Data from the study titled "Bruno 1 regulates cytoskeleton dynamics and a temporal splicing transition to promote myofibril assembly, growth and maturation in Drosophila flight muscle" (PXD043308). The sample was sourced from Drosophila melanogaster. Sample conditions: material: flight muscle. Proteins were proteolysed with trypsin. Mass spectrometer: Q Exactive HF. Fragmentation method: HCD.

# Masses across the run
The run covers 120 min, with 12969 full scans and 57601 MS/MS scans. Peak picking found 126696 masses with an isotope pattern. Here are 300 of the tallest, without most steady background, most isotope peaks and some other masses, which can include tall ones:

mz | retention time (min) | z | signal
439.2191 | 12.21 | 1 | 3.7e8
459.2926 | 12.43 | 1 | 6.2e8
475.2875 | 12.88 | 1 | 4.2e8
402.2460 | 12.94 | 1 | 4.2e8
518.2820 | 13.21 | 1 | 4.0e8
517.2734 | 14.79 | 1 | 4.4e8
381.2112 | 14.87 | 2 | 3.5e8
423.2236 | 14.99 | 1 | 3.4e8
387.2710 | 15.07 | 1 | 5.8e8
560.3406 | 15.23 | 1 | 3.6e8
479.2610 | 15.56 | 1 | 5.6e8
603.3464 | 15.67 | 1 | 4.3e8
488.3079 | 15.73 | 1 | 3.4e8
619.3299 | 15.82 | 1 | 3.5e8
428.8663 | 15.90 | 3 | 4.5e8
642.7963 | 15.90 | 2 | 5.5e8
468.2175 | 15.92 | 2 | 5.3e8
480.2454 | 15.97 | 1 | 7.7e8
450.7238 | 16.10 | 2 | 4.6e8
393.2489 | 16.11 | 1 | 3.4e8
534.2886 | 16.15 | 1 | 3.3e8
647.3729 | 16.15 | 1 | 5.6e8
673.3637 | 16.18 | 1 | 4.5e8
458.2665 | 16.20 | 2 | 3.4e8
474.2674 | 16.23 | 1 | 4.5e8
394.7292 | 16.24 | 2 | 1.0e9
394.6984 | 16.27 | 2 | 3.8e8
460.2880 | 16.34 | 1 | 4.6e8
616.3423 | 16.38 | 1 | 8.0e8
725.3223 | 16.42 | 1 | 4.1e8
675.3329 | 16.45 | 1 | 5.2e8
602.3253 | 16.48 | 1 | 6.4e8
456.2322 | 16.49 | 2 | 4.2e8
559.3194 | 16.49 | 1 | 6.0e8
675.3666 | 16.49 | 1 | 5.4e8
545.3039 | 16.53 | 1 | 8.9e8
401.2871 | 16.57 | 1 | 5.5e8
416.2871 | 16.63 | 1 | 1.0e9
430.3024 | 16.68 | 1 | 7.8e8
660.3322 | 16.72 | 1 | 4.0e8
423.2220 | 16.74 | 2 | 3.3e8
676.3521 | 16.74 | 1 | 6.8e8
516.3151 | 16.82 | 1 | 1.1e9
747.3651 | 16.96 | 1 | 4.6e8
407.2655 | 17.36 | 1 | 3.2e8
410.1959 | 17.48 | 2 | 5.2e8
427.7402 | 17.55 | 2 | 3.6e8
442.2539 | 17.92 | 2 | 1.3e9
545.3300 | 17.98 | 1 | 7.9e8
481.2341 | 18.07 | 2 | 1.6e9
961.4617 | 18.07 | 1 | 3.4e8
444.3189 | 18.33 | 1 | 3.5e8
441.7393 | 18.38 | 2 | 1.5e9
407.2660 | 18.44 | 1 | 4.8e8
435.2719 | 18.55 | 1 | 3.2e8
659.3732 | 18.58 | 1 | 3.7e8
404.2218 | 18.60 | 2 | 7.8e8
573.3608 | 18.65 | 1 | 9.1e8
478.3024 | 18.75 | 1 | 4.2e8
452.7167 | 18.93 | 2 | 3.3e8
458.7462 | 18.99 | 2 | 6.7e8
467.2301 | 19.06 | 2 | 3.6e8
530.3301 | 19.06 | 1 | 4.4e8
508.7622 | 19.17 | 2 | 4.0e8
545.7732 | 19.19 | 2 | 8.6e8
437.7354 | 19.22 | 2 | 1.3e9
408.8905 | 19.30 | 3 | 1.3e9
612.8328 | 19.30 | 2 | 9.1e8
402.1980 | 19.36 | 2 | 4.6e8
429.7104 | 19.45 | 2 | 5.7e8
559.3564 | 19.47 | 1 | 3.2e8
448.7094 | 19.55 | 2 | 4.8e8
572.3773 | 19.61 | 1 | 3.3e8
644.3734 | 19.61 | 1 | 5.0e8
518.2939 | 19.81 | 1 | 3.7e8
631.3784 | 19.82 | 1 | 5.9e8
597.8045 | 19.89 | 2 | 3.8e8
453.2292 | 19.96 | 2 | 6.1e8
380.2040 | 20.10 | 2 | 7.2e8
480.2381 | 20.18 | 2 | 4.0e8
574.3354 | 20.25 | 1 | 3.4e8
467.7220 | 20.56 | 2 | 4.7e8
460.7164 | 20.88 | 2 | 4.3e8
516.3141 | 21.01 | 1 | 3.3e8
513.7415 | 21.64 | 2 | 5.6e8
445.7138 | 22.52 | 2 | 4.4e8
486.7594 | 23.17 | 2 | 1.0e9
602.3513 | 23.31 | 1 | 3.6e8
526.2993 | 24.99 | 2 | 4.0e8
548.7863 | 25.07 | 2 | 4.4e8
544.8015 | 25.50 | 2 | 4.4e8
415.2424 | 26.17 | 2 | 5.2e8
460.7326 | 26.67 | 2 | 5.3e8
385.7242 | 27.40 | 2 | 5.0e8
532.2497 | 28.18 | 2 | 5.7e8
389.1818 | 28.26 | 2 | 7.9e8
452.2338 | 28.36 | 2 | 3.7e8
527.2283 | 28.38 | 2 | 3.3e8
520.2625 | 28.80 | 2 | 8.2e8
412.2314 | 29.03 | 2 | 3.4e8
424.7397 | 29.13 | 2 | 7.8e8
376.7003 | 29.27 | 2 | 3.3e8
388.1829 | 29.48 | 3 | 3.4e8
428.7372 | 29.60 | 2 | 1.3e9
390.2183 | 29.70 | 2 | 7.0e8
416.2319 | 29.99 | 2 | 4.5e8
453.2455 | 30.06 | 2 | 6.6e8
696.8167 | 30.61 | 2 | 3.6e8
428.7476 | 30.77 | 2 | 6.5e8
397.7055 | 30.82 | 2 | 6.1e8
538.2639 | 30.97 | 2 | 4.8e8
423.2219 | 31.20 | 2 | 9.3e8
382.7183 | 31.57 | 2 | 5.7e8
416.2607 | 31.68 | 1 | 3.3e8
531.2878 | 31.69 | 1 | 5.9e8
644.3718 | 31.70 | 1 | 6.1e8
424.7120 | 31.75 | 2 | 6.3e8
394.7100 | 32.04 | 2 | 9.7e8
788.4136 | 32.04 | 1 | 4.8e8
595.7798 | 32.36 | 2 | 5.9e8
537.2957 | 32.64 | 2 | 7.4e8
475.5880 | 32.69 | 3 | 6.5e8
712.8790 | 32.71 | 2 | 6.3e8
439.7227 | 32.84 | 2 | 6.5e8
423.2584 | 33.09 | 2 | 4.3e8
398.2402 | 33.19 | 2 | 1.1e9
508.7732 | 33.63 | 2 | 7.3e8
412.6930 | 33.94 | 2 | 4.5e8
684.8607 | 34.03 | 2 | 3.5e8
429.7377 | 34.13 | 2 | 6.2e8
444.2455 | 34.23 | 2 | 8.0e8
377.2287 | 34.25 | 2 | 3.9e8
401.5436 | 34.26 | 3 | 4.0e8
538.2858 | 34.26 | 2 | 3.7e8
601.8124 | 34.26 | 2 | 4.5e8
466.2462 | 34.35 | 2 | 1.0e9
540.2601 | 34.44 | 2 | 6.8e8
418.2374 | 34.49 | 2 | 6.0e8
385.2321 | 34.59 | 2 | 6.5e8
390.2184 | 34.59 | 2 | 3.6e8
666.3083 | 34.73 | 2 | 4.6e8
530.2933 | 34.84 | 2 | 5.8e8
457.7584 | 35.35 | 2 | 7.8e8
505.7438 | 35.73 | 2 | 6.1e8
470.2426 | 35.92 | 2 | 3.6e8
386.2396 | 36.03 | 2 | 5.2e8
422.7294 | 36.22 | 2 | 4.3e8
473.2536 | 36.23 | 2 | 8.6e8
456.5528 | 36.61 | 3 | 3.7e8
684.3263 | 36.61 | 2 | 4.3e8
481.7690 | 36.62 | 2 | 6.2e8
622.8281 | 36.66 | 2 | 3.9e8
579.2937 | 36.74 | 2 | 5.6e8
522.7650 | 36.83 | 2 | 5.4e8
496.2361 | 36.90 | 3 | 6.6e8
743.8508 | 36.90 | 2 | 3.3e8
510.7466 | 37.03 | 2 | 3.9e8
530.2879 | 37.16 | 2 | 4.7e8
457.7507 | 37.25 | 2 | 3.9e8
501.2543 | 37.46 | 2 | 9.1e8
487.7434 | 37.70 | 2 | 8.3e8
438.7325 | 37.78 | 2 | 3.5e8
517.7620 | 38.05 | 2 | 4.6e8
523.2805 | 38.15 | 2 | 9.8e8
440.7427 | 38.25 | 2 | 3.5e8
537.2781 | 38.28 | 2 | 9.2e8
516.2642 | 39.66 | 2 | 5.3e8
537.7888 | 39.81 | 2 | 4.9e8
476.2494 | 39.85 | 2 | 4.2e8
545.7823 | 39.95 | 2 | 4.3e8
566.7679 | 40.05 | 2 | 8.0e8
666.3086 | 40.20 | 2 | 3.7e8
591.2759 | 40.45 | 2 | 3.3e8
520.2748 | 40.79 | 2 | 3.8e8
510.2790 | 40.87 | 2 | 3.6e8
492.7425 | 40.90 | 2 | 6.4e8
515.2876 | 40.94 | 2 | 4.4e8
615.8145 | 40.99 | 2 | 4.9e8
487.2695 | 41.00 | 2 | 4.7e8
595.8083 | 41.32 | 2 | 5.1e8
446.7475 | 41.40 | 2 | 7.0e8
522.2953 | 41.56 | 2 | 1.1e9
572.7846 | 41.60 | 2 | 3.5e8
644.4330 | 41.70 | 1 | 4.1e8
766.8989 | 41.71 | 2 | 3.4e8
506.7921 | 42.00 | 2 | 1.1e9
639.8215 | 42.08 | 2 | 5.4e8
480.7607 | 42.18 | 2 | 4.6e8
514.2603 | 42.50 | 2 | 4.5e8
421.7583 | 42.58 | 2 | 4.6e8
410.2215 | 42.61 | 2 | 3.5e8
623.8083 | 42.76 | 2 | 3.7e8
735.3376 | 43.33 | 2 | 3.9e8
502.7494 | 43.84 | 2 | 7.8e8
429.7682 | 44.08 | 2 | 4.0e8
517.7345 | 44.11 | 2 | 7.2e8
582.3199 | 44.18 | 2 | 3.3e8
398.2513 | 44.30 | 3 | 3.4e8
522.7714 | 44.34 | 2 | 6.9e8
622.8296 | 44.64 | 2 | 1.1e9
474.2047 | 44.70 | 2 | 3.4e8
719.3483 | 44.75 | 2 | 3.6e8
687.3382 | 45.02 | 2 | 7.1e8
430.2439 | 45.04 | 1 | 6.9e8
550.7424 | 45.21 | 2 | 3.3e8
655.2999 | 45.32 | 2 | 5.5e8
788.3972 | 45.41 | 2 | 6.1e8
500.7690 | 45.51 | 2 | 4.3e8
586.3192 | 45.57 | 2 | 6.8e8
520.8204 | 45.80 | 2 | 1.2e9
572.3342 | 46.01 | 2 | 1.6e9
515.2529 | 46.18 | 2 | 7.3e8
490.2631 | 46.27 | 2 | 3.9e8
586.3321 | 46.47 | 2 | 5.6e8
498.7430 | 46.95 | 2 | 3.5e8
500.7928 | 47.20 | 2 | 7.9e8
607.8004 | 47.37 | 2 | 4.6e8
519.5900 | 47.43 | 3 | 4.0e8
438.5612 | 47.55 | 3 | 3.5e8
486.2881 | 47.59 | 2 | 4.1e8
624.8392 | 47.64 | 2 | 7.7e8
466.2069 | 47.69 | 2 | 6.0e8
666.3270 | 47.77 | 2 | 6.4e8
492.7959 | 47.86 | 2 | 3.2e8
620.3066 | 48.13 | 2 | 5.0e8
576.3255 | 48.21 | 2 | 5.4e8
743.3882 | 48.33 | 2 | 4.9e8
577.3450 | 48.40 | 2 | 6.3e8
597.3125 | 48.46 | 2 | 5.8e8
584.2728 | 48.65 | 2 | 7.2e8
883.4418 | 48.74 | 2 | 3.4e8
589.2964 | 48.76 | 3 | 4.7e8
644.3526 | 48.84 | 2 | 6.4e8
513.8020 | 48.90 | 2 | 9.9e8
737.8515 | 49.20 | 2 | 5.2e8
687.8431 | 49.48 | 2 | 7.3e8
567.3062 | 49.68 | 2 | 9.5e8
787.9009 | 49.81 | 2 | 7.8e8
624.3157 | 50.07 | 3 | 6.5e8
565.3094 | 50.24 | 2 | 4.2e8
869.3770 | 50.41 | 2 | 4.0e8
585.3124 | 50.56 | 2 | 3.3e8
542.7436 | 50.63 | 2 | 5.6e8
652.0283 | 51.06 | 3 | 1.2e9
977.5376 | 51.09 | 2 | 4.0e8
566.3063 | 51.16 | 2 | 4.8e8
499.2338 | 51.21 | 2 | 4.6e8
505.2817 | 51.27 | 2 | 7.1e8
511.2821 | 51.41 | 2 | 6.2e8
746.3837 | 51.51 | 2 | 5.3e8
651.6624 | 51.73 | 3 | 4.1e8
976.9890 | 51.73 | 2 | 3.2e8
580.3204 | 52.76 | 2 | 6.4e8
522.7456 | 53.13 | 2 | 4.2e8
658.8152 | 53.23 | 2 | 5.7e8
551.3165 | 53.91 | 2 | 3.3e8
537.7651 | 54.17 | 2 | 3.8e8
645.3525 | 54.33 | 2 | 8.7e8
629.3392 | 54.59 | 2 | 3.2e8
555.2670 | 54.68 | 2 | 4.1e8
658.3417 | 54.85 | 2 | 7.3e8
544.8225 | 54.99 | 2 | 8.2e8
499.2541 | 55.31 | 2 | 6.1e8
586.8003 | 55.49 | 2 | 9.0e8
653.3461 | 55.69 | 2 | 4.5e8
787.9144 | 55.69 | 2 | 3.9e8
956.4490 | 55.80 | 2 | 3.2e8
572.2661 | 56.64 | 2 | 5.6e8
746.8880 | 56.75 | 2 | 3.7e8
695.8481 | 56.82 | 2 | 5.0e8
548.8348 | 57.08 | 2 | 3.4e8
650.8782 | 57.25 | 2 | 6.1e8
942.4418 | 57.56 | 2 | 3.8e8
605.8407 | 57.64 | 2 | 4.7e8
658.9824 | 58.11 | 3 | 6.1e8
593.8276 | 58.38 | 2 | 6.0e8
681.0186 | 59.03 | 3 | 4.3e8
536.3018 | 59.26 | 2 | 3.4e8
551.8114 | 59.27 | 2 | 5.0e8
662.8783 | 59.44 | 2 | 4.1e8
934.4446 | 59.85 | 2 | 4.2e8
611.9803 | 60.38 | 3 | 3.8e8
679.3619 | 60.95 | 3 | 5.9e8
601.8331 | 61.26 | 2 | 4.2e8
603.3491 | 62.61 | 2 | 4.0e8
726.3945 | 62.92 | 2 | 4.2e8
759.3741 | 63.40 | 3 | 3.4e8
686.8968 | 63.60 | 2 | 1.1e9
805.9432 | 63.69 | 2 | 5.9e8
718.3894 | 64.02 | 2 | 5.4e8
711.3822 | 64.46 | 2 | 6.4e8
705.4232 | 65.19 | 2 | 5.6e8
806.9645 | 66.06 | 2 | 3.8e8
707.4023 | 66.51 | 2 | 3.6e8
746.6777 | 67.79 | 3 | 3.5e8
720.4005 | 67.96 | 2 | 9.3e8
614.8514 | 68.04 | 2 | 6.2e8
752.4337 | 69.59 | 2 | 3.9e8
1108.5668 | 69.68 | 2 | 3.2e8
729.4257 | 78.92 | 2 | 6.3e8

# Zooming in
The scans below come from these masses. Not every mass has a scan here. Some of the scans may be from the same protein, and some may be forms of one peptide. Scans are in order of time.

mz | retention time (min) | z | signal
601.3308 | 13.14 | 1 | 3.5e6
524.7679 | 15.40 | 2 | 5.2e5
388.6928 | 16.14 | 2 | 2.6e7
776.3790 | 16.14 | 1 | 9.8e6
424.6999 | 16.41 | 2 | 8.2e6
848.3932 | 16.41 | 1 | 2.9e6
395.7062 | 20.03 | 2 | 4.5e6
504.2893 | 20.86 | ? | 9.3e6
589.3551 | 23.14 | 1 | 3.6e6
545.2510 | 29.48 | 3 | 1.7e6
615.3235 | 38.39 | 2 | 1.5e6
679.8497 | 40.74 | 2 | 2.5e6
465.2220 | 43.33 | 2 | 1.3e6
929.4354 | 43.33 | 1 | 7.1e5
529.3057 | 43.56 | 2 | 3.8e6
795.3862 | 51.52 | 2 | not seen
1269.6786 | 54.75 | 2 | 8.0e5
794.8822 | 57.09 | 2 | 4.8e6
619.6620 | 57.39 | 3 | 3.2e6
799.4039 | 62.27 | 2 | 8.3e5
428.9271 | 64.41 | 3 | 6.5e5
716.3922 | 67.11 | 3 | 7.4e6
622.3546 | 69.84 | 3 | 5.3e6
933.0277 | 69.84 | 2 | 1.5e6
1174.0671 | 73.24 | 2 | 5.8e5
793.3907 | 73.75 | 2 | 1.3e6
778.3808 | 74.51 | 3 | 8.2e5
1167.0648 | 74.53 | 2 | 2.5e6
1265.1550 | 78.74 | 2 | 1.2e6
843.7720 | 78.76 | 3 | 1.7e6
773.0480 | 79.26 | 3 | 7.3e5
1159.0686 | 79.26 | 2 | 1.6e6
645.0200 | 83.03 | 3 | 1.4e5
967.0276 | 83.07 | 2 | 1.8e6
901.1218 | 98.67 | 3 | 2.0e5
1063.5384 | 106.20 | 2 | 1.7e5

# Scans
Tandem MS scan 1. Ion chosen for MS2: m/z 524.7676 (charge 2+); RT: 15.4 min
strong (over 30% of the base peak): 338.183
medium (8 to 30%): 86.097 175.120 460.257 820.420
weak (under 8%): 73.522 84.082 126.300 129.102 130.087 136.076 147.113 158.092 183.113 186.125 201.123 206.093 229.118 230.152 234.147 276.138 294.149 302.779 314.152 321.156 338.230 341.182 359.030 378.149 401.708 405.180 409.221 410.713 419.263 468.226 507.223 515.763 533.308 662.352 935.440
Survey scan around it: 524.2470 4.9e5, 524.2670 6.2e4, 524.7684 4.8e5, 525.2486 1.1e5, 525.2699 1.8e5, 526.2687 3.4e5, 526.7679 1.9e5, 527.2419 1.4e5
Leading candidate: LDGTENK(cam)SK
How sure: fairly confident, 90%
Protein: Enolase (Eno, P15007)
Assigned peaks: 86.097 -> imm L/I | 820.420 -> y7+ | 229.118 -> b2+ | 201.123 -> a2+ | 129.102 -> y1-H2O+ | 662.352 -> y5+ | 935.440 -> y8+ | 533.308 -> y4+ | 468.226 -> y8++ | 147.113 -> y1+ | 84.082 -> imm K-NH3 | 410.713 -> y7++ | 419.263 -> y3+ | 401.708 -> y7-H2O++ | 515.763 -> precursor-H2O++ | 130.087 -> y1-NH3+ | 234.147 -> y2+

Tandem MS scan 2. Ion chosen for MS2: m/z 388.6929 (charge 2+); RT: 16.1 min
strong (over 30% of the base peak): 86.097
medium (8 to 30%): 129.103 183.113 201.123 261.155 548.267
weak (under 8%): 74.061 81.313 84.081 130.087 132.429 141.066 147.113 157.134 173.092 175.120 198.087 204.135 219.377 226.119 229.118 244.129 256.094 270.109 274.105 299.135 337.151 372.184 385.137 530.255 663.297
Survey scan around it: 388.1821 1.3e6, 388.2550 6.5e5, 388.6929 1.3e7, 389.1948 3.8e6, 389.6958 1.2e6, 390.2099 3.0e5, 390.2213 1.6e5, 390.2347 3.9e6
Relative to scan 1, this peptide measures about 272.15 Da lighter. Recurring here: that scan's b2+ and y1+. Moved by the same mass: that scan's y4+ to 261.155 (y2+ here), y7+ to 548.267 (y5+ here), y8+ to 663.297 (y6+ here).
Leading candidate: LDGTENK
How sure: fairly confident, 95%
Protein: Enolase (Eno, P15007)
Assigned peaks: 86.097 -> imm L/I | 261.155 -> y2+ | 201.123 -> a2+ | 129.103 -> y1-H2O+ | 548.267 -> y5+ | 229.118 -> b2+ | 147.113 -> y1+ | 244.129 -> y2-NH3+ | 84.081 -> imm K-NH3 | 372.184 -> y3-H2O+ | 663.297 -> y6+ | 130.087 -> y1-NH3+ | 274.105 -> int(DGT) | 530.255 -> y5-H2O+ | 74.061 -> imm T | 256.094 -> int(DGT-H2O)

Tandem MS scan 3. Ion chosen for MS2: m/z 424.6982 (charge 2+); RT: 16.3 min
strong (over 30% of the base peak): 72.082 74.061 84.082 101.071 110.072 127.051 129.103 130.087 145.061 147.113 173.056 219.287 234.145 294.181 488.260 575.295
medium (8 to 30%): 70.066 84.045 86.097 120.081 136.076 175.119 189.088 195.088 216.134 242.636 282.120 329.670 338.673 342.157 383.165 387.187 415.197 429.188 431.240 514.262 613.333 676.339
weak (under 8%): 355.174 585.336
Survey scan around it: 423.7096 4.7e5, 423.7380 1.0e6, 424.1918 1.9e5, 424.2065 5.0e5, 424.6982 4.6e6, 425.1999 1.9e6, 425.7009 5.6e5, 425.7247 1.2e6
Leading candidate: GDTSGHFK
How sure: confident, 99%
Protein: Annexin B9 (AnxB9, P22464)
Assigned peaks: 74.061 -> imm T | 84.082 -> imm K-NH3 | 147.113 -> y1+ | 129.103 -> y1-H2O+ | 110.072 -> imm H | 575.295 -> y5+ | 130.087 -> y1-NH3+ | 294.181 -> y2+ | 173.056 -> b2+ | 145.061 -> a2+ | 488.260 -> y4+ | 282.120 -> int(SGH) | 329.670 -> y6-H2O++ | 387.187 -> y7-H2O++ | 120.081 -> imm F | 431.240 -> y3+ | 338.673 -> y6++ | 342.157 -> int(GHF) | 676.339 -> y6+ | 383.165 -> int(TSGH) | 429.188 -> int(SGHF)

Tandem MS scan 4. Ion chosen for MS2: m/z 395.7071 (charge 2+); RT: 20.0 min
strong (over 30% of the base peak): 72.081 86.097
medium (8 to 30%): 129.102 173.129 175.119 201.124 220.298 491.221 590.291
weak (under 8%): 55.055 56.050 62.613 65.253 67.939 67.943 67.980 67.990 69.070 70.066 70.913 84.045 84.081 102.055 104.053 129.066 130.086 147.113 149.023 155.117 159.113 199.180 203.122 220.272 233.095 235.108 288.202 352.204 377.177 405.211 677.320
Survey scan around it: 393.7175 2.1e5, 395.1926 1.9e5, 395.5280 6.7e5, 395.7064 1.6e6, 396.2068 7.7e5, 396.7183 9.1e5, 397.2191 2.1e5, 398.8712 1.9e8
Leading candidate: ISVNSDR
How sure: confident, 98%
Protein: Large ribosomal subunit protein uL11m (mRpL11, Q9VFJ2)
Assigned peaks: 86.097 -> imm L/I | 72.081 -> imm V | 173.129 -> a2+ | 175.119 -> y1+ | 201.124 -> b2+ | 491.221 -> y4+ | 590.291 -> y5+ | 677.320 -> y6+ | 377.177 -> y3+

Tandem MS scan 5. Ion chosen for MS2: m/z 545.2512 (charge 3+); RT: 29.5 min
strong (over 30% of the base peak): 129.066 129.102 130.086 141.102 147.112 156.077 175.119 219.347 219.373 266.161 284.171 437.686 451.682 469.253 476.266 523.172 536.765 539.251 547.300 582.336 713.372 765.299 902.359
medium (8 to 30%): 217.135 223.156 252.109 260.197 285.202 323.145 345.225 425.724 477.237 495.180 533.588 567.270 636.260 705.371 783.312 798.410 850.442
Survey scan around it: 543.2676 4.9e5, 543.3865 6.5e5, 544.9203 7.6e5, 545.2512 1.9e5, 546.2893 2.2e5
Leading candidate: EC(cam)NHIEHMIGQHK as its M+1 isotope
How sure: confident, 99%
Protein: Cytochrome b5-related protein (Cyt-b5-r, P19967)
Assigned peaks: 129.102 -> y1-H2O+ | 451.682 -> b7-H2O++ | 147.112 -> y1+ | 765.299 -> b6-H2O+ | 582.336 -> y5+ | 130.086 -> y1-NH3+ | 469.253 -> y4+ | 284.171 -> y2+ | 266.161 -> y2-H2O+ | 523.172 -> b4-H2O+ | 713.372 -> y6+ | 902.359 -> b7-H2O+ | 539.251 -> precursor-NH3+++ | 636.260 -> b5-H2O+ | 783.312 -> b6+ | 850.442 -> y7+ | 323.145 -> int(GQH) | 425.724 -> y7++ | 252.109 -> int(NH)

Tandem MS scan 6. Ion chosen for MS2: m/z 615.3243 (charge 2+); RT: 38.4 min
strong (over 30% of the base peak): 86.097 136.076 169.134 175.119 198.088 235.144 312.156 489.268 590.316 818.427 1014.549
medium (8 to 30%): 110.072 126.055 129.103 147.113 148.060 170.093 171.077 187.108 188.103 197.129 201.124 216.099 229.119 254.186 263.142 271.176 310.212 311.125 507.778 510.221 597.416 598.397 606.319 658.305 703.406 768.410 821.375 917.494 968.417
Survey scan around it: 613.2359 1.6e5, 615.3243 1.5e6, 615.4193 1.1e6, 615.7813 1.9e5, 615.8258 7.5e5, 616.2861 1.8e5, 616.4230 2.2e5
Leading candidate: QSPVDITPSSAK
How sure: confident, 99%
Protein: Carbonic anhydrase (CAH1, Q9V396)
Assigned peaks: 818.427 -> y8+ | 489.268 -> y5+ | 169.134 -> int(PV-CO) | 312.156 -> int(PVD) | 1014.549 -> y10+ | 86.097 -> imm L/I | 198.088 -> b2-H2O+ | 590.316 -> y6+ | 703.406 -> y7+ | 188.103 -> a2+ | 507.778 -> y10++ | 197.129 -> int(PV) | 606.319 -> precursor-H2O++ | 917.494 -> y9+ | 129.103 -> y1-H2O+ | 216.099 -> b2+ | 229.119 -> int(DI) | 147.113 -> y1+ | 510.221 -> b5-NH3+ | 201.124 -> y2-NH3+

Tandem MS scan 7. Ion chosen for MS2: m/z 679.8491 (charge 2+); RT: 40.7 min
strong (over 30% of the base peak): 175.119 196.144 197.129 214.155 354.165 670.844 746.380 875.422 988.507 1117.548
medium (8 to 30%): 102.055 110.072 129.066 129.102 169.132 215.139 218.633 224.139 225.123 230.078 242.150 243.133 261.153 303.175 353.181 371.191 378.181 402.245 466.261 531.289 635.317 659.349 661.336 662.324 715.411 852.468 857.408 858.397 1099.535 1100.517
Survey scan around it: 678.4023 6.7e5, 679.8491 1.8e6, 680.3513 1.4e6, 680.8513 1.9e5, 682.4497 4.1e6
Leading candidate: QIEIESQEVQR
How sure: confident, 99%
Protein: Flotillin-2 (Flo2, O61492)
Assigned peaks: 875.422 -> y7+ | 1117.548 -> y9+ | 746.380 -> y6+ | 214.155 -> a2+ | 988.507 -> y8+ | 670.844 -> precursor-H2O++ | 175.119 -> y1+ | 354.165 -> b3-NH3+ | 225.123 -> b2-NH3+ | 353.181 -> b3-H2O+ | 224.139 -> b2-H2O+ | 215.139 -> int(IE-CO) | 242.150 -> b2+ | 102.055 -> imm E | 402.245 -> y3+ | 531.289 -> y4+ | 243.133 -> int(IE) | 371.191 -> b3+ | 1099.535 -> y9-H2O+ | 857.408 -> y7-H2O+ | 303.175 -> y2+ | 659.349 -> y5+ | 1100.517 -> y9-NH3+ | 466.261 -> b4-H2O+ | 858.397 -> y7-NH3+

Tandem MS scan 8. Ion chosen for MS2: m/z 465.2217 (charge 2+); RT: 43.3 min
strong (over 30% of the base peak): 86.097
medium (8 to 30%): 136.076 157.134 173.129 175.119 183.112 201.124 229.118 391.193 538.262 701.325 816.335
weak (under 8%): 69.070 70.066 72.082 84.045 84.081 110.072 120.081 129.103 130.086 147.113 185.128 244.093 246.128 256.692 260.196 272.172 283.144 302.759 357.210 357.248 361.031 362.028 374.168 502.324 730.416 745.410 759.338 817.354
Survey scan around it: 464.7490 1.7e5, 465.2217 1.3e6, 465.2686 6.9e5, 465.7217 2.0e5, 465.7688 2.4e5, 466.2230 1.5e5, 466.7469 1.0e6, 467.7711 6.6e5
Leading candidate: IDYFSER
How sure: fairly confident, 95%
Protein: Annexin B9 (AnxB9, P22464)
Assigned peaks: 86.097 -> imm L/I | 136.076 -> imm Y | 701.325 -> y5+ | 391.193 -> y3+ | 201.124 -> a2+ | 538.262 -> y4+ | 175.119 -> y1+ | 229.118 -> b2+ | 84.045 -> imm E-H2O | 120.081 -> imm F | 374.168 -> b3-H2O+

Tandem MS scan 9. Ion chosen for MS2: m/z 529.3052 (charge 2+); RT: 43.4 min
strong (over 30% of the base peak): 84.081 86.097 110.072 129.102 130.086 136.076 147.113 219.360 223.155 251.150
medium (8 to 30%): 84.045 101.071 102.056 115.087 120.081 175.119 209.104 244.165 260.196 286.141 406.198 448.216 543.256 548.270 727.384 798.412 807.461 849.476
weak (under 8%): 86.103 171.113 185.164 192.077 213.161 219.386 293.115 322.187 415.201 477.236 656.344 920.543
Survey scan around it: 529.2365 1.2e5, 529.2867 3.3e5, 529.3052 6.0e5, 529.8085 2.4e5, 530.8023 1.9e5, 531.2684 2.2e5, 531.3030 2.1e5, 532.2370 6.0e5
Leading candidate: HLYEIAAIK
How sure: confident, 99%
Protein: Large ribosomal subunit protein uL11m (mRpL11, Q9VFJ2)
Assigned peaks: 86.097 -> imm L/I | 110.072 -> imm H | 223.155 -> a2+ | 251.150 -> b2+ | 147.113 -> y1+ | 136.076 -> imm Y | 84.081 -> imm K-NH3 | 129.102 -> y1-H2O+ | 130.086 -> y1-NH3+ | 807.461 -> y7+ | 798.412 -> b7+ | 260.196 -> y2+ | 84.045 -> imm E-H2O | 727.384 -> b6+ | 102.056 -> imm E | 406.198 -> int(LYE) | 543.256 -> b4+ | 477.236 -> int(YEIA) | 656.344 -> b5+ | 920.543 -> y8+ | 293.115 -> int(YE)

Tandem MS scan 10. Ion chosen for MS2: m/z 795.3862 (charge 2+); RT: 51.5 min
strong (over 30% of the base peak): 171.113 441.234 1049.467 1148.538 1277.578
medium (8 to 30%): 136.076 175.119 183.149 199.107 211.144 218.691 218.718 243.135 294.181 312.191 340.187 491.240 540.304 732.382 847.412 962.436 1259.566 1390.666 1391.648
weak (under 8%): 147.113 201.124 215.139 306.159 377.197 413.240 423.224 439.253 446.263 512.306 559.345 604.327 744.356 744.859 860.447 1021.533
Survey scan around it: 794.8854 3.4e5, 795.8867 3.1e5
Leading candidate: TPIEVSDDQLNAMR as its M+1 isotope
How sure: confident, 99%
Protein: Carbonic anhydrase (CAH1, Q9V396)
Assigned peaks: 1049.467 -> y9+ | 1148.538 -> y10+ | 1277.578 -> y11+ | 441.234 -> b4+ | 171.113 -> a2+ | 183.149 -> int(PI-CO) | 312.191 -> b3+ | 1390.666 -> y12+ | 199.107 -> b2+ | 732.382 -> y6+ | 340.187 -> int(PIE) | 847.412 -> y7+ | 962.436 -> y8+ | 243.135 -> int(IE) | 211.144 -> int(PI) | 175.119 -> y1+ | 294.181 -> b3-H2O+ | 1259.566 -> y11-H2O+ | 540.304 -> b5+ | 491.240 -> y4+ | 215.139 -> int(IE-CO) | 744.859 -> y13++ M+1 | 604.327 -> y5+ | 439.253 -> int(PIEV) | 744.356 -> y13++ | 413.240 -> a4+ | 423.224 -> b4-H2O+ | 377.197 -> y3+ | 512.306 -> a5+ | 306.159 -> y2+

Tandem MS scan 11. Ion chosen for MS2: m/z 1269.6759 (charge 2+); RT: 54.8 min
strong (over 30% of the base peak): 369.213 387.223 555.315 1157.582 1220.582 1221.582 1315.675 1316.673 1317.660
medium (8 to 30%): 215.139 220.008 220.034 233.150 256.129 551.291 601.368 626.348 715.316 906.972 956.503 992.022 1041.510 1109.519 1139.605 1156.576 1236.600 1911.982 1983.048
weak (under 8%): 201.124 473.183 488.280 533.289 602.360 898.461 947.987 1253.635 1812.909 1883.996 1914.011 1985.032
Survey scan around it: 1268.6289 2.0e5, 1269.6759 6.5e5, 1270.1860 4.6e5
Leading candidate: GAIHTAPLAGHINSATSVNVAPAPGTL as its M+1 isotope
How sure: tentative, 60%
Protein: HL02931p (Dmel\CG7214, Q9VLY1), if the peptide is right
Assigned peaks: 387.223 -> y4+ | 555.315 -> y6+ | 369.213 -> y4-H2O+ | 1983.048 -> b21+ | 906.972 -> b19++ | 1911.982 -> b20+ | 256.129 -> int(PGT) | 626.348 -> y7+ | 233.150 -> y2+ | 956.503 -> b20++ | 551.291 -> b6+ | 215.139 -> y2-H2O+ | 1139.605 -> y24-H2O++ | 992.022 -> b21++ | 1812.909 -> b19+ | 1883.996 -> a20+ | 947.987 -> b20-NH3++ | 533.289 -> b6-H2O+ | 898.461 -> b19-NH3++

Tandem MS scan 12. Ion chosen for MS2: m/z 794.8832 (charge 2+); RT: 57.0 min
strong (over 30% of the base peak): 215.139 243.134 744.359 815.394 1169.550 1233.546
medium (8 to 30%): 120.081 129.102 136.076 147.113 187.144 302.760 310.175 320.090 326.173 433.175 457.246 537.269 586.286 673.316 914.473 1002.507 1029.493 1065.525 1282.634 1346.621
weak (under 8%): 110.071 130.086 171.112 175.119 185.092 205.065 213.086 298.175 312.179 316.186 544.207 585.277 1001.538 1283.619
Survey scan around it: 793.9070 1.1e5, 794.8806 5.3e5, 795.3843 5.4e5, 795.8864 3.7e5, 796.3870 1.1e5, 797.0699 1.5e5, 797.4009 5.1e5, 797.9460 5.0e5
Leading candidate: IEIGM(ox)DVAASEFYK
How sure: confident, 99%
Protein: Enolase (Eno, P15007)
Assigned peaks: 243.134 -> b2+ | 215.139 -> a2+ | 815.394 -> y7+ | 744.359 -> y6+ | 1233.546 -> y11+ | 1169.550 -> y11-CH4SO+ | 1029.493 -> y9+ | 673.316 -> y5+ | 914.473 -> y8+ | 457.246 -> y3+ | 136.076 -> imm Y | 147.113 -> y1+ | 1282.634 -> y12-CH4SO+ | 320.090 -> int(GM(ox)D) | 433.175 -> int(IGM(ox)D) | 310.175 -> y2+ | 120.081 -> imm F | 586.286 -> y4+ | 129.102 -> y1-H2O+ | 1346.621 -> y12+ | 130.086 -> y1-NH3+ | 205.065 -> int(GM(ox)) | 171.112 -> int(IG)

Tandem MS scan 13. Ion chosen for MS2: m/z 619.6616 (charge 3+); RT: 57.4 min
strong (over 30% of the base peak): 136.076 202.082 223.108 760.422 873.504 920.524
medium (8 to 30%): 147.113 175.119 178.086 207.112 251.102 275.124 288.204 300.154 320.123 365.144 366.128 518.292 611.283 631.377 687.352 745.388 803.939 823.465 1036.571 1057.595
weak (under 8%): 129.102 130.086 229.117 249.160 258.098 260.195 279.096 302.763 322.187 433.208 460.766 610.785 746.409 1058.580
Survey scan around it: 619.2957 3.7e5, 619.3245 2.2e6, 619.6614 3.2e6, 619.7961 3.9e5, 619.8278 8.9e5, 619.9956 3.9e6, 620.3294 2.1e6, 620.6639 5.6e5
Leading candidate: SYDLAIHHPPATFFLK
How sure: fairly confident, 90%
Protein: Large ribosomal subunit protein uL11m (mRpL11, Q9VFJ2)
Assigned peaks: 223.108 -> a2+ | 920.524 -> y8+ | 136.076 -> imm Y | 366.128 -> b3+ | 1057.595 -> y9+ | 251.102 -> b2+ | 275.124 -> int(HH) | 823.465 -> y7+ | 147.113 -> y1+ | 300.154 -> int(DLA) | 803.939 -> y14++ | 130.086 -> y1-NH3+ | 129.102 -> y1-H2O+ | 460.766 -> y8++ | 229.117 -> int(DL) | 322.187 -> int(AIH) | 279.096 -> int(YD) | 260.195 -> y2+

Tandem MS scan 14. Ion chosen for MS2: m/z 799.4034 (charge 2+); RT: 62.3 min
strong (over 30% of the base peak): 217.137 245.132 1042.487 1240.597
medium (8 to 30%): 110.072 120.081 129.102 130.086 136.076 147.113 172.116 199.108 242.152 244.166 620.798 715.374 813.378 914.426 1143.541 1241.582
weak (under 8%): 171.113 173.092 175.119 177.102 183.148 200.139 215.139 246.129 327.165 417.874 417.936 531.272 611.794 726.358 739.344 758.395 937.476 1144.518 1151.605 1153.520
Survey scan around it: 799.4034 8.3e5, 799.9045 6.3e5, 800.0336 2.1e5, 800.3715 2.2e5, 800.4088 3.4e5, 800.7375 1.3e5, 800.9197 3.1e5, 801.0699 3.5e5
Leading candidate: MILPTGATSFTEAMK
How sure: confident, 99%
Protein: Enolase (Eno, P15007)
Assigned peaks: 217.137 -> a2+ | 245.132 -> b2+ | 1240.597 -> y12+ | 1042.487 -> y10+ | 620.798 -> y12++ | 129.102 -> y1-H2O+ | 1143.541 -> y11+ | 120.081 -> imm F | 914.426 -> y8+ | 147.113 -> y1+ | 199.108 -> int(PT) | 130.086 -> y1-NH3+ | 813.378 -> y7+ | 171.113 -> int(PT-CO) | 173.092 -> int(AT) | 327.165 -> int(PTGA) | 726.358 -> y6+ | 611.794 -> y12-H2O++

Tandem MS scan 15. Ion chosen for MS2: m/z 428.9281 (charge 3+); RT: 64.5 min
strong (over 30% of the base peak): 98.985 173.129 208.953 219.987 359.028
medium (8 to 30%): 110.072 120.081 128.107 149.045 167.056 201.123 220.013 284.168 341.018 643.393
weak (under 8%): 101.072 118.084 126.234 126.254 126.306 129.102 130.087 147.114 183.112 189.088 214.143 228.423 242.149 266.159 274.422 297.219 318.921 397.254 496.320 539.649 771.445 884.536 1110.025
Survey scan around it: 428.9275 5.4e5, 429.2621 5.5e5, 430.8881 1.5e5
Leading candidate: VTSLLQFVLHK
How sure: confident, 99%
Protein: Carbonic anhydrase (CAH1, Q9V396)
Assigned peaks: 173.129 -> a2+ | 284.168 -> y2+ | 201.123 -> b2+ | 110.072 -> imm H | 643.393 -> y5+ | 120.081 -> imm F | 129.102 -> y1-H2O+ | 130.087 -> y1-NH3+ | 884.536 -> y7+ | 397.254 -> y3+ | 496.320 -> y4+ | 101.072 -> imm Q | 147.114 -> y1+ | 183.112 -> b2-H2O+ | 771.445 -> y6+ | 266.159 -> y2-H2O+

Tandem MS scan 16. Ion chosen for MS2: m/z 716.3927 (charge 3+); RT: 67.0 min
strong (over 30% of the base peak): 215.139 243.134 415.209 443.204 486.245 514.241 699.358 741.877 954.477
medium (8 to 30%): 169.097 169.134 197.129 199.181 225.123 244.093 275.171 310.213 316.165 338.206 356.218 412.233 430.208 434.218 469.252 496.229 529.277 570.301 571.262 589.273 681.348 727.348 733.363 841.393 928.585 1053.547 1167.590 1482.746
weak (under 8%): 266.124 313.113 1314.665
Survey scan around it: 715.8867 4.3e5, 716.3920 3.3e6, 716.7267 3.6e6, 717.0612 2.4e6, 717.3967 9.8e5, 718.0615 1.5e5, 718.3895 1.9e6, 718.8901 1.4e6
Leading candidate: EIILPVPAFNVINGGSHAGNK
How sure: fairly confident, 90%
Protein: Enolase (Eno, P15007)
Assigned peaks: 215.139 -> a2+ | 243.134 -> b2+ | 741.877 -> y15++ | 954.477 -> y10+ | 841.393 -> y9+ | 356.218 -> b3+ | 1482.746 -> y15+ | 529.277 -> int(PAFNV) | 338.206 -> b3-H2O+ | 430.208 -> int(PAFN) | 727.348 -> y8+ | 225.123 -> b2-H2O+ | 1167.590 -> y12+ | 733.363 -> y15-NH3++ | 1053.547 -> y11+ | 316.165 -> int(PAF) | 310.213 -> int(LPV) | 266.124 -> int(HAG) | 1314.665 -> y13+

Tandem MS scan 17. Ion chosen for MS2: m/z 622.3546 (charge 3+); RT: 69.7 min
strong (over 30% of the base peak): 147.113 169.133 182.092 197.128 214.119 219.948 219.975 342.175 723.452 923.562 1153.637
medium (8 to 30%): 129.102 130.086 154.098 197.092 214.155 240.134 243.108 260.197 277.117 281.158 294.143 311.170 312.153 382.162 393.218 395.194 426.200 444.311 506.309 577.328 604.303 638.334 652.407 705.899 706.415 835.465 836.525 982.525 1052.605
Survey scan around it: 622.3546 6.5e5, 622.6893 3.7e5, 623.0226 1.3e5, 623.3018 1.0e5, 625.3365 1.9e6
Leading candidate: VNQIGTVTESIAAHLLAK
How sure: confident, 98%
Protein: Enolase (Eno, P15007)
Assigned peaks: 1153.637 -> y11+ | 723.452 -> y7+ | 342.175 -> b3+ | 923.562 -> y9+ | 147.113 -> y1+ | 214.119 -> b2+ | 705.899 -> y14++ | 577.328 -> y11++ | 130.086 -> y1-NH3+ | 243.108 -> int(NQ) | 836.525 -> y8+ | 129.102 -> y1-H2O+ | 197.092 -> b2-NH3+ | 652.407 -> y6+ | 1052.605 -> y10+ | 706.415 -> y7-NH3+ | 444.311 -> y4+

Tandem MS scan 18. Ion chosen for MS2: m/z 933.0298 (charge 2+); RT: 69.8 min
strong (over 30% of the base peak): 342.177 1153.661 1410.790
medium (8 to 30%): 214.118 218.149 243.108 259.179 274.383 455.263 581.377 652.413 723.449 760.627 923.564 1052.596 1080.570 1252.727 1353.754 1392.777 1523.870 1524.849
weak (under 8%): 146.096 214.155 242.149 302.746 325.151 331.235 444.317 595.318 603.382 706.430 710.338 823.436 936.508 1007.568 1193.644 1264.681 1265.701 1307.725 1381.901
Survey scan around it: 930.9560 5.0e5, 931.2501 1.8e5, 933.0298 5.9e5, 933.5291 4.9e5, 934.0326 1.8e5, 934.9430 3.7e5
Same neutral mass as scan 17, at another charge and at about the same time. Recurring here: that scan's b2+, b3+, y4+, y6+, y7+, y9+, y10+ and y11+.
Leading candidate: VNQIGTVTESIAAHLLAK
How sure: confident, 99%
Protein: Enolase (Eno, P15007)
Assigned peaks: 342.177 -> b3+ | 1410.790 -> y14+ | 1153.661 -> y11+ | 1252.727 -> y12+ | 214.118 -> b2+ | 1523.870 -> y15+ | 243.108 -> int(NQ) | 923.564 -> y9+ | 581.377 -> y5+ | 1353.754 -> y13+ | 723.449 -> y7+ | 1052.596 -> y10+ | 455.263 -> b4+ | 218.149 -> y2+ | 1392.777 -> y14-H2O+ | 652.413 -> y6+ | 214.155 -> int(QI-CO) | 325.151 -> b3-NH3+ | 331.235 -> y3+ | 595.318 -> b6-H2O+ | 444.317 -> y4+ | 706.430 -> y7-NH3+ | 242.149 -> int(QI)

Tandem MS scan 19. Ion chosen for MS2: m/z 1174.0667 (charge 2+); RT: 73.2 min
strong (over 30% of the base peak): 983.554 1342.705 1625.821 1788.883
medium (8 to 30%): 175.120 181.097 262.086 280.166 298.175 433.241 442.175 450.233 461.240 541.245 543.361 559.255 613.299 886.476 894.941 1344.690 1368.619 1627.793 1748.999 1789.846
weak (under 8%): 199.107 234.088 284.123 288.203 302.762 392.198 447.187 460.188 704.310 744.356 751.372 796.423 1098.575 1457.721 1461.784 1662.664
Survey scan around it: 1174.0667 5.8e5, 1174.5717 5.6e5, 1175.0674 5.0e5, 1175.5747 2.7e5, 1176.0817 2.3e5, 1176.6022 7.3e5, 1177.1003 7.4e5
Leading candidate: C(cam)TPTVYPADPFDPVEDAAILR
How sure: confident, 99%
Protein: Annexin B9 (AnxB9, P22464)
Assigned peaks: 1342.705 -> y12+ | 1625.821 -> y15+ | 983.554 -> y9+ | 1788.883 -> y16+ | 280.166 -> int(PTV-H2O) | 543.361 -> y5+ | 541.245 -> b5-H2O+ | 442.175 -> b4-H2O+ | 262.086 -> b2+ | 298.175 -> int(PTV) | 461.240 -> int(PTVY) | 894.941 -> y16++ | 559.255 -> b5+ | 175.120 -> y1+ | 181.097 -> int(TP-H2O) | 704.310 -> b6-H2O+ | 1457.721 -> y13+ | 460.188 -> b4+ | 1098.575 -> y10+ | 199.107 -> int(TP) | 284.123 -> int(PAD) | 447.187 -> int(YPAD) | 234.088 -> a2+ | 288.203 -> y2+

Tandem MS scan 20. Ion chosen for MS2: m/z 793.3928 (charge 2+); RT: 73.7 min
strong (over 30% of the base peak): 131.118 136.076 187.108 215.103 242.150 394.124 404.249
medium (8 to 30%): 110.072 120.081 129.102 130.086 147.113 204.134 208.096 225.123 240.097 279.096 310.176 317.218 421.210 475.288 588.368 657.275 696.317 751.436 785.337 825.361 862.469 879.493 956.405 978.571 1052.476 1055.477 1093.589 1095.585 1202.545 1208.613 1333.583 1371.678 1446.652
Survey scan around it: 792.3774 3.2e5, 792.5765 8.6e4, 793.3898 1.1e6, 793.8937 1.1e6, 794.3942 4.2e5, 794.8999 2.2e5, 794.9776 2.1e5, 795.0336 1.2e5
Leading candidate: DVYDDVQYLASLGK
How sure: confident, 99%
Protein: Flotillin-2 (Flo2, O61492)
Assigned peaks: 136.076 -> imm Y | 187.108 -> a2+ | 394.124 -> int(YDD) | 215.103 -> b2+ | 404.249 -> y4+ | 751.436 -> y7+ | 475.288 -> y5+ | 879.493 -> y8+ | 204.134 -> y2+ | 1208.613 -> y11+ | 588.368 -> y6+ | 129.102 -> y1-H2O+ | 147.113 -> y1+ | 1093.589 -> y10+ | 862.469 -> y8-NH3+ | 1371.678 -> y12+ | 130.086 -> y1-NH3+ | 279.096 -> int(YD) | 317.218 -> y3+

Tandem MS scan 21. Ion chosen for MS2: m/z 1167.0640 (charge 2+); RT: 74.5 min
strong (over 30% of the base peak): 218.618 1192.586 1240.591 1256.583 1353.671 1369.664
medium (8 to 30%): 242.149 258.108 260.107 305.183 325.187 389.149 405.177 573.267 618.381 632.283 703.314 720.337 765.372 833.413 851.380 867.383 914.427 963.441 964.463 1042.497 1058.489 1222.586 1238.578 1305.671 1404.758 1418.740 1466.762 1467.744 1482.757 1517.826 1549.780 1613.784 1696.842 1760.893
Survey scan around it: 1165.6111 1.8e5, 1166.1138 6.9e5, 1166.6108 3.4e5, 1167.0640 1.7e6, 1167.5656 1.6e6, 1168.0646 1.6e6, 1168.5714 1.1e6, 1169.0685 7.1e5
Leading candidate: LAMQEFMILPTGATSFTEAM(ox)K
How sure: fairly confident, 85%
Protein: Enolase (Eno, P15007)
Assigned peaks: 1256.583 -> y12+ | 1192.586 -> y12-CH4SO+ | 1369.664 -> y13+ | 1305.671 -> y13-CH4SO+ | 851.380 -> b7+ | 720.337 -> b6+ | 405.177 -> int(QEF) | 964.463 -> b8+ | 389.149 -> int(MQE) | 1760.893 -> y16+ | 1613.784 -> y15+ | 573.267 -> b5+ | 703.314 -> b6-NH3+ | 1482.757 -> y14+ | 1238.578 -> y12-H2O+ | 1058.489 -> y10+

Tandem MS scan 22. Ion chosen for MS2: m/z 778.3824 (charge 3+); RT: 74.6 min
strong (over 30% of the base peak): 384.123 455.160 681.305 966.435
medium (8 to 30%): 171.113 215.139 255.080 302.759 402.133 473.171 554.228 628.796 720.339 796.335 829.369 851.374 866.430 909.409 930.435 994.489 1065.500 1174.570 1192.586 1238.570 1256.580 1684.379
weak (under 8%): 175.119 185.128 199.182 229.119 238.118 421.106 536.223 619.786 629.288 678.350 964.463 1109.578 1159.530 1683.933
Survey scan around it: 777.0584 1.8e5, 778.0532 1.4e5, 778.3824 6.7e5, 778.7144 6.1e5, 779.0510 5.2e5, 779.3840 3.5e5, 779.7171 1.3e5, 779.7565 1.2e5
Same neutral mass as scan 21, in a different charge state and at about the same time. Recurring here: scan 21's b6+, b7+, b8+ and y12+.
Leading candidate: LAMQEFMILPTGATSFTEAM(ox)K
How sure: fairly confident, 90%
Protein: Enolase (Eno, P15007)
Assigned peaks: 1192.586 -> y12-CH4SO+ | 1256.580 -> y12+ | 930.435 -> y8+ | 851.374 -> b7+ | 829.369 -> y7+ | 720.339 -> b6+ | 628.796 -> y12++ | 1238.570 -> y12-H2O+ | 994.489 -> y10-CH4SO+ | 866.430 -> y8-CH4SO+ | 964.463 -> b8+ | 1159.530 -> y11+ | 678.350 -> y6-CH4SO+ | 619.786 -> y12-H2O++ | 185.128 -> b2+

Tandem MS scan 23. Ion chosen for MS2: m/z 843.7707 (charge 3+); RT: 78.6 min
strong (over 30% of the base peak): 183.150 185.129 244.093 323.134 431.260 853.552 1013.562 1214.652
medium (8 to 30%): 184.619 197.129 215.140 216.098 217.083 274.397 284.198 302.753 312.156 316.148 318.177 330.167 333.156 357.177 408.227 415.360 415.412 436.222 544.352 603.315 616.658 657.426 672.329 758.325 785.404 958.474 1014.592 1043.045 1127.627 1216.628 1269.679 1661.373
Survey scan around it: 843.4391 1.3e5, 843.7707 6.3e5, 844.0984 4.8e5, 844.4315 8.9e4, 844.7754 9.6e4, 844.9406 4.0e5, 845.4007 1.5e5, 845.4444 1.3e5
Leading candidate: NELDSLLTDEALSNC(cam)PVLILGNK as its M+1 isotope
How sure: confident, 99%
Protein: small monomeric GTPase (Sar1, Q9VD29)
Assigned peaks: 853.552 -> y8+ | 431.260 -> y4+ | 244.093 -> b2+ | 1214.652 -> y11+ | 185.129 -> int(AL) | 215.140 -> int(LT) | 657.426 -> y6+ | 318.177 -> y3+ | 284.198 -> int(ILG) | 312.156 -> int(LTD-H2O) | 197.129 -> int(PV) | 1127.627 -> y10+ | 785.404 -> b7+ | 330.167 -> int(LTD) | 217.083 -> int(TD) | 357.177 -> b3+ | 316.148 -> int(LDS) | 672.329 -> b6+ | 216.098 -> a2+ | 544.352 -> y5+

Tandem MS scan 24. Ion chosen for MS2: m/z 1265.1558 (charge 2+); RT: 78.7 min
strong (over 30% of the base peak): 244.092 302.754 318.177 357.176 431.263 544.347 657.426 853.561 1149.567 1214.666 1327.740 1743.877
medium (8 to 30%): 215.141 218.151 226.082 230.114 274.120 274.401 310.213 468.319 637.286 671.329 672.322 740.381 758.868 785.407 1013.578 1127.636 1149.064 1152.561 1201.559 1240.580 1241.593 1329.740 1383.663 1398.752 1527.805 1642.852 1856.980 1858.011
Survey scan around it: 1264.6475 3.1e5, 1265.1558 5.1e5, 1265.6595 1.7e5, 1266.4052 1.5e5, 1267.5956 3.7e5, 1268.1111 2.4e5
Leading candidate: NELDSLLTDEALSNC(cam)PVLILGNK as its M+1 isotope
How sure: confident, 99%
Protein: small monomeric GTPase (Sar1, Q9VD29)
Assigned peaks: 431.263 -> y4+ | 1214.666 -> y11+ | 318.177 -> y3+ | 853.561 -> y8+ | 657.426 -> y6+ | 1743.877 -> y16+ | 244.092 -> b2+ | 544.347 -> y5+ | 357.176 -> b3+ | 1327.740 -> y12+ | 1856.980 -> y17+ | 1013.578 -> y9+ | 672.322 -> b6+ | 1127.636 -> y10+ | 785.407 -> b7+ | 1642.852 -> y15+ | 1527.805 -> y14+ | 1201.559 -> b11+ | 226.082 -> b2-H2O+ | 1383.663 -> b13-H2O+ | 310.213 -> int(PVL) | 215.141 -> int(LT)

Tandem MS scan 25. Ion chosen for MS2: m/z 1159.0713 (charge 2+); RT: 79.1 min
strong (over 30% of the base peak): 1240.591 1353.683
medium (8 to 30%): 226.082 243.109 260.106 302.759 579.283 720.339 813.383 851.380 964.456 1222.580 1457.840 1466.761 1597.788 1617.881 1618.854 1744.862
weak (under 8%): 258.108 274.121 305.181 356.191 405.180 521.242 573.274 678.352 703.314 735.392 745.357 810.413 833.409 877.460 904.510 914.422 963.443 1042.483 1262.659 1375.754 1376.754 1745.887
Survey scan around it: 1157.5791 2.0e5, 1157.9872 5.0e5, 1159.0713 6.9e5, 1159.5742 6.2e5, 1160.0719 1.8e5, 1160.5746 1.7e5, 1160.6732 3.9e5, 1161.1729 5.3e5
Compared with scan 21, the neutral mass is about 15.99 Da lighter. The peaks in common include scan 21's b5+, b6+, b7+ and b8+. Shifted by that mass: scan 21's y10+ to 1042.483, y12+ to 1240.591, y13+ to 1353.683, y14+ to 1466.761, y15+ to 1597.788.
Leading candidate: LAMQEFMILPTGATSFTEAMK
How sure: fairly confident, 90%
Protein: Enolase (Eno, P15007)
Assigned peaks: 1240.591 -> y12+ | 1353.683 -> y13+ | 851.380 -> b7+ | 1466.761 -> y14+ | 720.339 -> b6+ | 964.456 -> b8+ | 1597.788 -> y15+ | 813.383 -> y7+ | 579.283 -> y5+ | 1222.580 -> y12-H2O+ | 260.106 -> int(MQ) | 1744.862 -> y16+ | 405.180 -> int(QEF) | 1042.483 -> y10+ | 914.422 -> y8+ | 703.314 -> b6-NH3+ | 573.274 -> b5+ | 521.242 -> int(EFMI) | 258.108 -> int(QE)

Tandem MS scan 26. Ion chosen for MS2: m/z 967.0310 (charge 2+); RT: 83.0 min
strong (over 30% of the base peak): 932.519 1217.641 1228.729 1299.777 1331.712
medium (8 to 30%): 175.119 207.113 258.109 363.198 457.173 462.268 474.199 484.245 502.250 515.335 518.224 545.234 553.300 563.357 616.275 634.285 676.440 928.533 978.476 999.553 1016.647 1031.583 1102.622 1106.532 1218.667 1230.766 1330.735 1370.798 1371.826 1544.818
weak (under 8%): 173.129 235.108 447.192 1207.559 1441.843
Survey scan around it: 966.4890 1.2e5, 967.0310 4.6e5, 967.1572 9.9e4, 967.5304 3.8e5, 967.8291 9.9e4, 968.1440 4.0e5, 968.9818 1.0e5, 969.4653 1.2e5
Leading candidate: SFGEAAAAPDGLAVLGVFLK
How sure: fairly confident, 90%
Protein: Carbonic anhydrase (CAH1, Q9V396)
Assigned peaks: 1228.729 -> y12+ | 1299.777 -> y13+ | 545.234 -> b6-H2O+ | 676.440 -> y6+ | 207.113 -> a2+ | 563.357 -> y5+ | 1370.798 -> y14+ | 616.275 -> b7-H2O+ | 634.285 -> b7+ | 258.109 -> int(GEA) | 553.300 -> int(PDGLAV) | 1016.647 -> y10+ | 474.199 -> b5-H2O+ | 1441.843 -> y15+ | 235.108 -> b2+

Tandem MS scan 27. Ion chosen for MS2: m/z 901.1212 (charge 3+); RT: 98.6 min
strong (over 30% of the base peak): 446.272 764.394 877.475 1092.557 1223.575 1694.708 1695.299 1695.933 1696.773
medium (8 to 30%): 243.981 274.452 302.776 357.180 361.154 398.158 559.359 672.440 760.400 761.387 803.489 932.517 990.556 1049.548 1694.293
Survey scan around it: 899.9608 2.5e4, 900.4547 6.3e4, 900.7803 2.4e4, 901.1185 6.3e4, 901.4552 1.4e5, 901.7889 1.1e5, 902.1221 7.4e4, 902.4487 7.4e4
Leading candidate: IQDPPNVLLTMQQMC(cam)EMLISIAR
How sure: confident, 99%
Protein: Large ribosomal subunit protein uL11m (mRpL11, Q9VFJ2)
Assigned peaks: 446.272 -> y4+ | 1092.557 -> y9+ | 877.475 -> b8+ | 764.394 -> b7+ | 1223.575 -> y10+ | 672.440 -> y6+ | 559.359 -> y5+ | 803.489 -> y7+ | 990.556 -> b9+ | 361.154 -> int(TMQ) | 932.517 -> y8+ | 357.180 -> b3+

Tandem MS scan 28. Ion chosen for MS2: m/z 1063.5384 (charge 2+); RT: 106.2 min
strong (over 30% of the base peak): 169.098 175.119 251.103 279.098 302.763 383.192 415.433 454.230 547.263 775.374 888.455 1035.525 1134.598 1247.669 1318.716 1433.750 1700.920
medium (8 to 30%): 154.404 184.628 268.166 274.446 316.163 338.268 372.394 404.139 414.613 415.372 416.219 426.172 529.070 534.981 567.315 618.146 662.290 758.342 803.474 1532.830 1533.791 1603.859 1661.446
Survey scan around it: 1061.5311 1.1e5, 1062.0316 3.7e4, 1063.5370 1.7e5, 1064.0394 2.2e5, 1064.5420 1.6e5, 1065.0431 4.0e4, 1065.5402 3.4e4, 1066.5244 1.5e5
Leading candidate: DYFPAVDAIVFLIDAWDR
How sure: confident, 99%
Protein: small monomeric GTPase (Sar1, Q9VD29)
Assigned peaks: 1134.598 -> y9+ | 1035.525 -> y8+ | 1700.920 -> y15+ | 1433.750 -> y12+ | 251.103 -> a2+ | 547.263 -> y4+ | 383.192 -> int(PAVD) | 279.098 -> b2+ | 169.098 -> int(PA) | 775.374 -> y6+ | 454.230 -> int(PAVDA) | 1247.669 -> y10+ | 1318.716 -> y11+ | 888.455 -> y7+ | 175.119 -> y1+ | 1532.830 -> y13+ | 662.290 -> y5+ | 268.166 -> int(PAV) | 1603.859 -> y14+ | 758.342 -> y6-NH3+ | 567.315 -> int(PAVDAI) | 426.172 -> b3+

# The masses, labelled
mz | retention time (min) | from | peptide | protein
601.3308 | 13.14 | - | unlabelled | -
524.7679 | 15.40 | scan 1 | LDGTENK(cam)SK | Eno
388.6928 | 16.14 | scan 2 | LDGTENK | Eno
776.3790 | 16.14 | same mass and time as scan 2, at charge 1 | LDGTENK | Eno
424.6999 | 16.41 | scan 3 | GDTSGHFK | AnxB9
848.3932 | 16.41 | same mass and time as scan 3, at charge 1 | GDTSGHFK | AnxB9
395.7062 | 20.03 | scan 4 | ISVNSDR | mRpL11
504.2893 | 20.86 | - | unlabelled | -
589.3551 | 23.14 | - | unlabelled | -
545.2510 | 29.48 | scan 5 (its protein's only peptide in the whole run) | EC(cam)NHIEHMIGQHK as its M+1 isotope | Cyt-b5-r (rests on one peptide)
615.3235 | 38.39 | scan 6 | QSPVDITPSSAK | CAH1
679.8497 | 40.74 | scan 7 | QIEIESQEVQR | Flo2
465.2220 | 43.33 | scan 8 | IDYFSER | AnxB9
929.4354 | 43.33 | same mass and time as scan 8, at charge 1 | IDYFSER | AnxB9
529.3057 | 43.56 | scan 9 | HLYEIAAIK | mRpL11
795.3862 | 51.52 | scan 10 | TPIEVSDDQLNAMR as its M+1 isotope | CAH1
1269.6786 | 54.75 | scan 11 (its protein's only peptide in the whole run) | GAIHTAPLAGHINSATSVNVAPAPGTL as its M+1 isotope (uncertain) | HL02931p (Q9VLY1), if the peptide is right (rests on one peptide)
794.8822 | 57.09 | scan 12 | IEIGM(ox)DVAASEFYK | Eno
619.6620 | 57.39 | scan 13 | SYDLAIHHPPATFFLK | mRpL11
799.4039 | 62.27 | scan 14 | MILPTGATSFTEAMK | Eno
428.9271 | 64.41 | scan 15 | VTSLLQFVLHK | CAH1
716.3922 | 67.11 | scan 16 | EIILPVPAFNVINGGSHAGNK | Eno
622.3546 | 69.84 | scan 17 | VNQIGTVTESIAAHLLAK | Eno
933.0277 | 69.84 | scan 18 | VNQIGTVTESIAAHLLAK | Eno
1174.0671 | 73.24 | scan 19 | C(cam)TPTVYPADPFDPVEDAAILR | AnxB9
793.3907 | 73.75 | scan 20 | DVYDDVQYLASLGK | Flo2
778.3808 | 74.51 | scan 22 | LAMQEFMILPTGATSFTEAM(ox)K | Eno
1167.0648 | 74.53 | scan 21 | LAMQEFMILPTGATSFTEAM(ox)K | Eno
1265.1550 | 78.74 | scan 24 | NELDSLLTDEALSNC(cam)PVLILGNK as its M+1 isotope | Sar1
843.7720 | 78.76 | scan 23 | NELDSLLTDEALSNC(cam)PVLILGNK as its M+1 isotope | Sar1
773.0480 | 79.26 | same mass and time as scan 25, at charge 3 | LAMQEFMILPTGATSFTEAMK | Eno
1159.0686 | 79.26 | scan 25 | LAMQEFMILPTGATSFTEAMK | Eno
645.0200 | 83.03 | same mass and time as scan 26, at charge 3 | SFGEAAAAPDGLAVLGVFLK | CAH1
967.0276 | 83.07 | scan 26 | SFGEAAAAPDGLAVLGVFLK | CAH1
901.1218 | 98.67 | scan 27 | IQDPPNVLLTMQQMC(cam)EMLISIAR | mRpL11
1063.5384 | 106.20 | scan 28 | DYFPAVDAIVFLIDAWDR | Sar1

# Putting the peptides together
- Scans 1, 2, 12, 14, 16, 17, 18, 21, 22 and 25: 7 peptides of Enolase (Eno, P15007). These scans cover residues 164-172, 209-250, 307-320 and 412-429 of its 500 residues.
- Scans 3, 8 and 19: 3 peptides of Annexin B9 (AnxB9, P22464). These scans cover residues 11-31, 149-156 and 254-260 of its 324 residues.
- Scans 4, 9, 13 and 27: 4 peptides of Large ribosomal subunit protein uL11m (mRpL11, Q9VFJ2). These scans cover residues 74-96 and 120-151 of its 196 residues.
- Scans 6, 10, 15 and 26: 4 peptides of Carbonic anhydrase (CAH1, Q9V396). These scans cover residues 28-39, 131-150, 161-171 and 216-229 of its 270 residues.
- Scans 7 and 20: 2 peptides of Flotillin-2 (Flo2, O61492). These scans cover residues 169-182 and 280-290 of its 438 residues.
- Scans 23, 24 and 28: 2 peptides of small monomeric GTPase (Sar1, Q9VD29). These scans cover residues 83-100 and 108-130 of its 193 residues.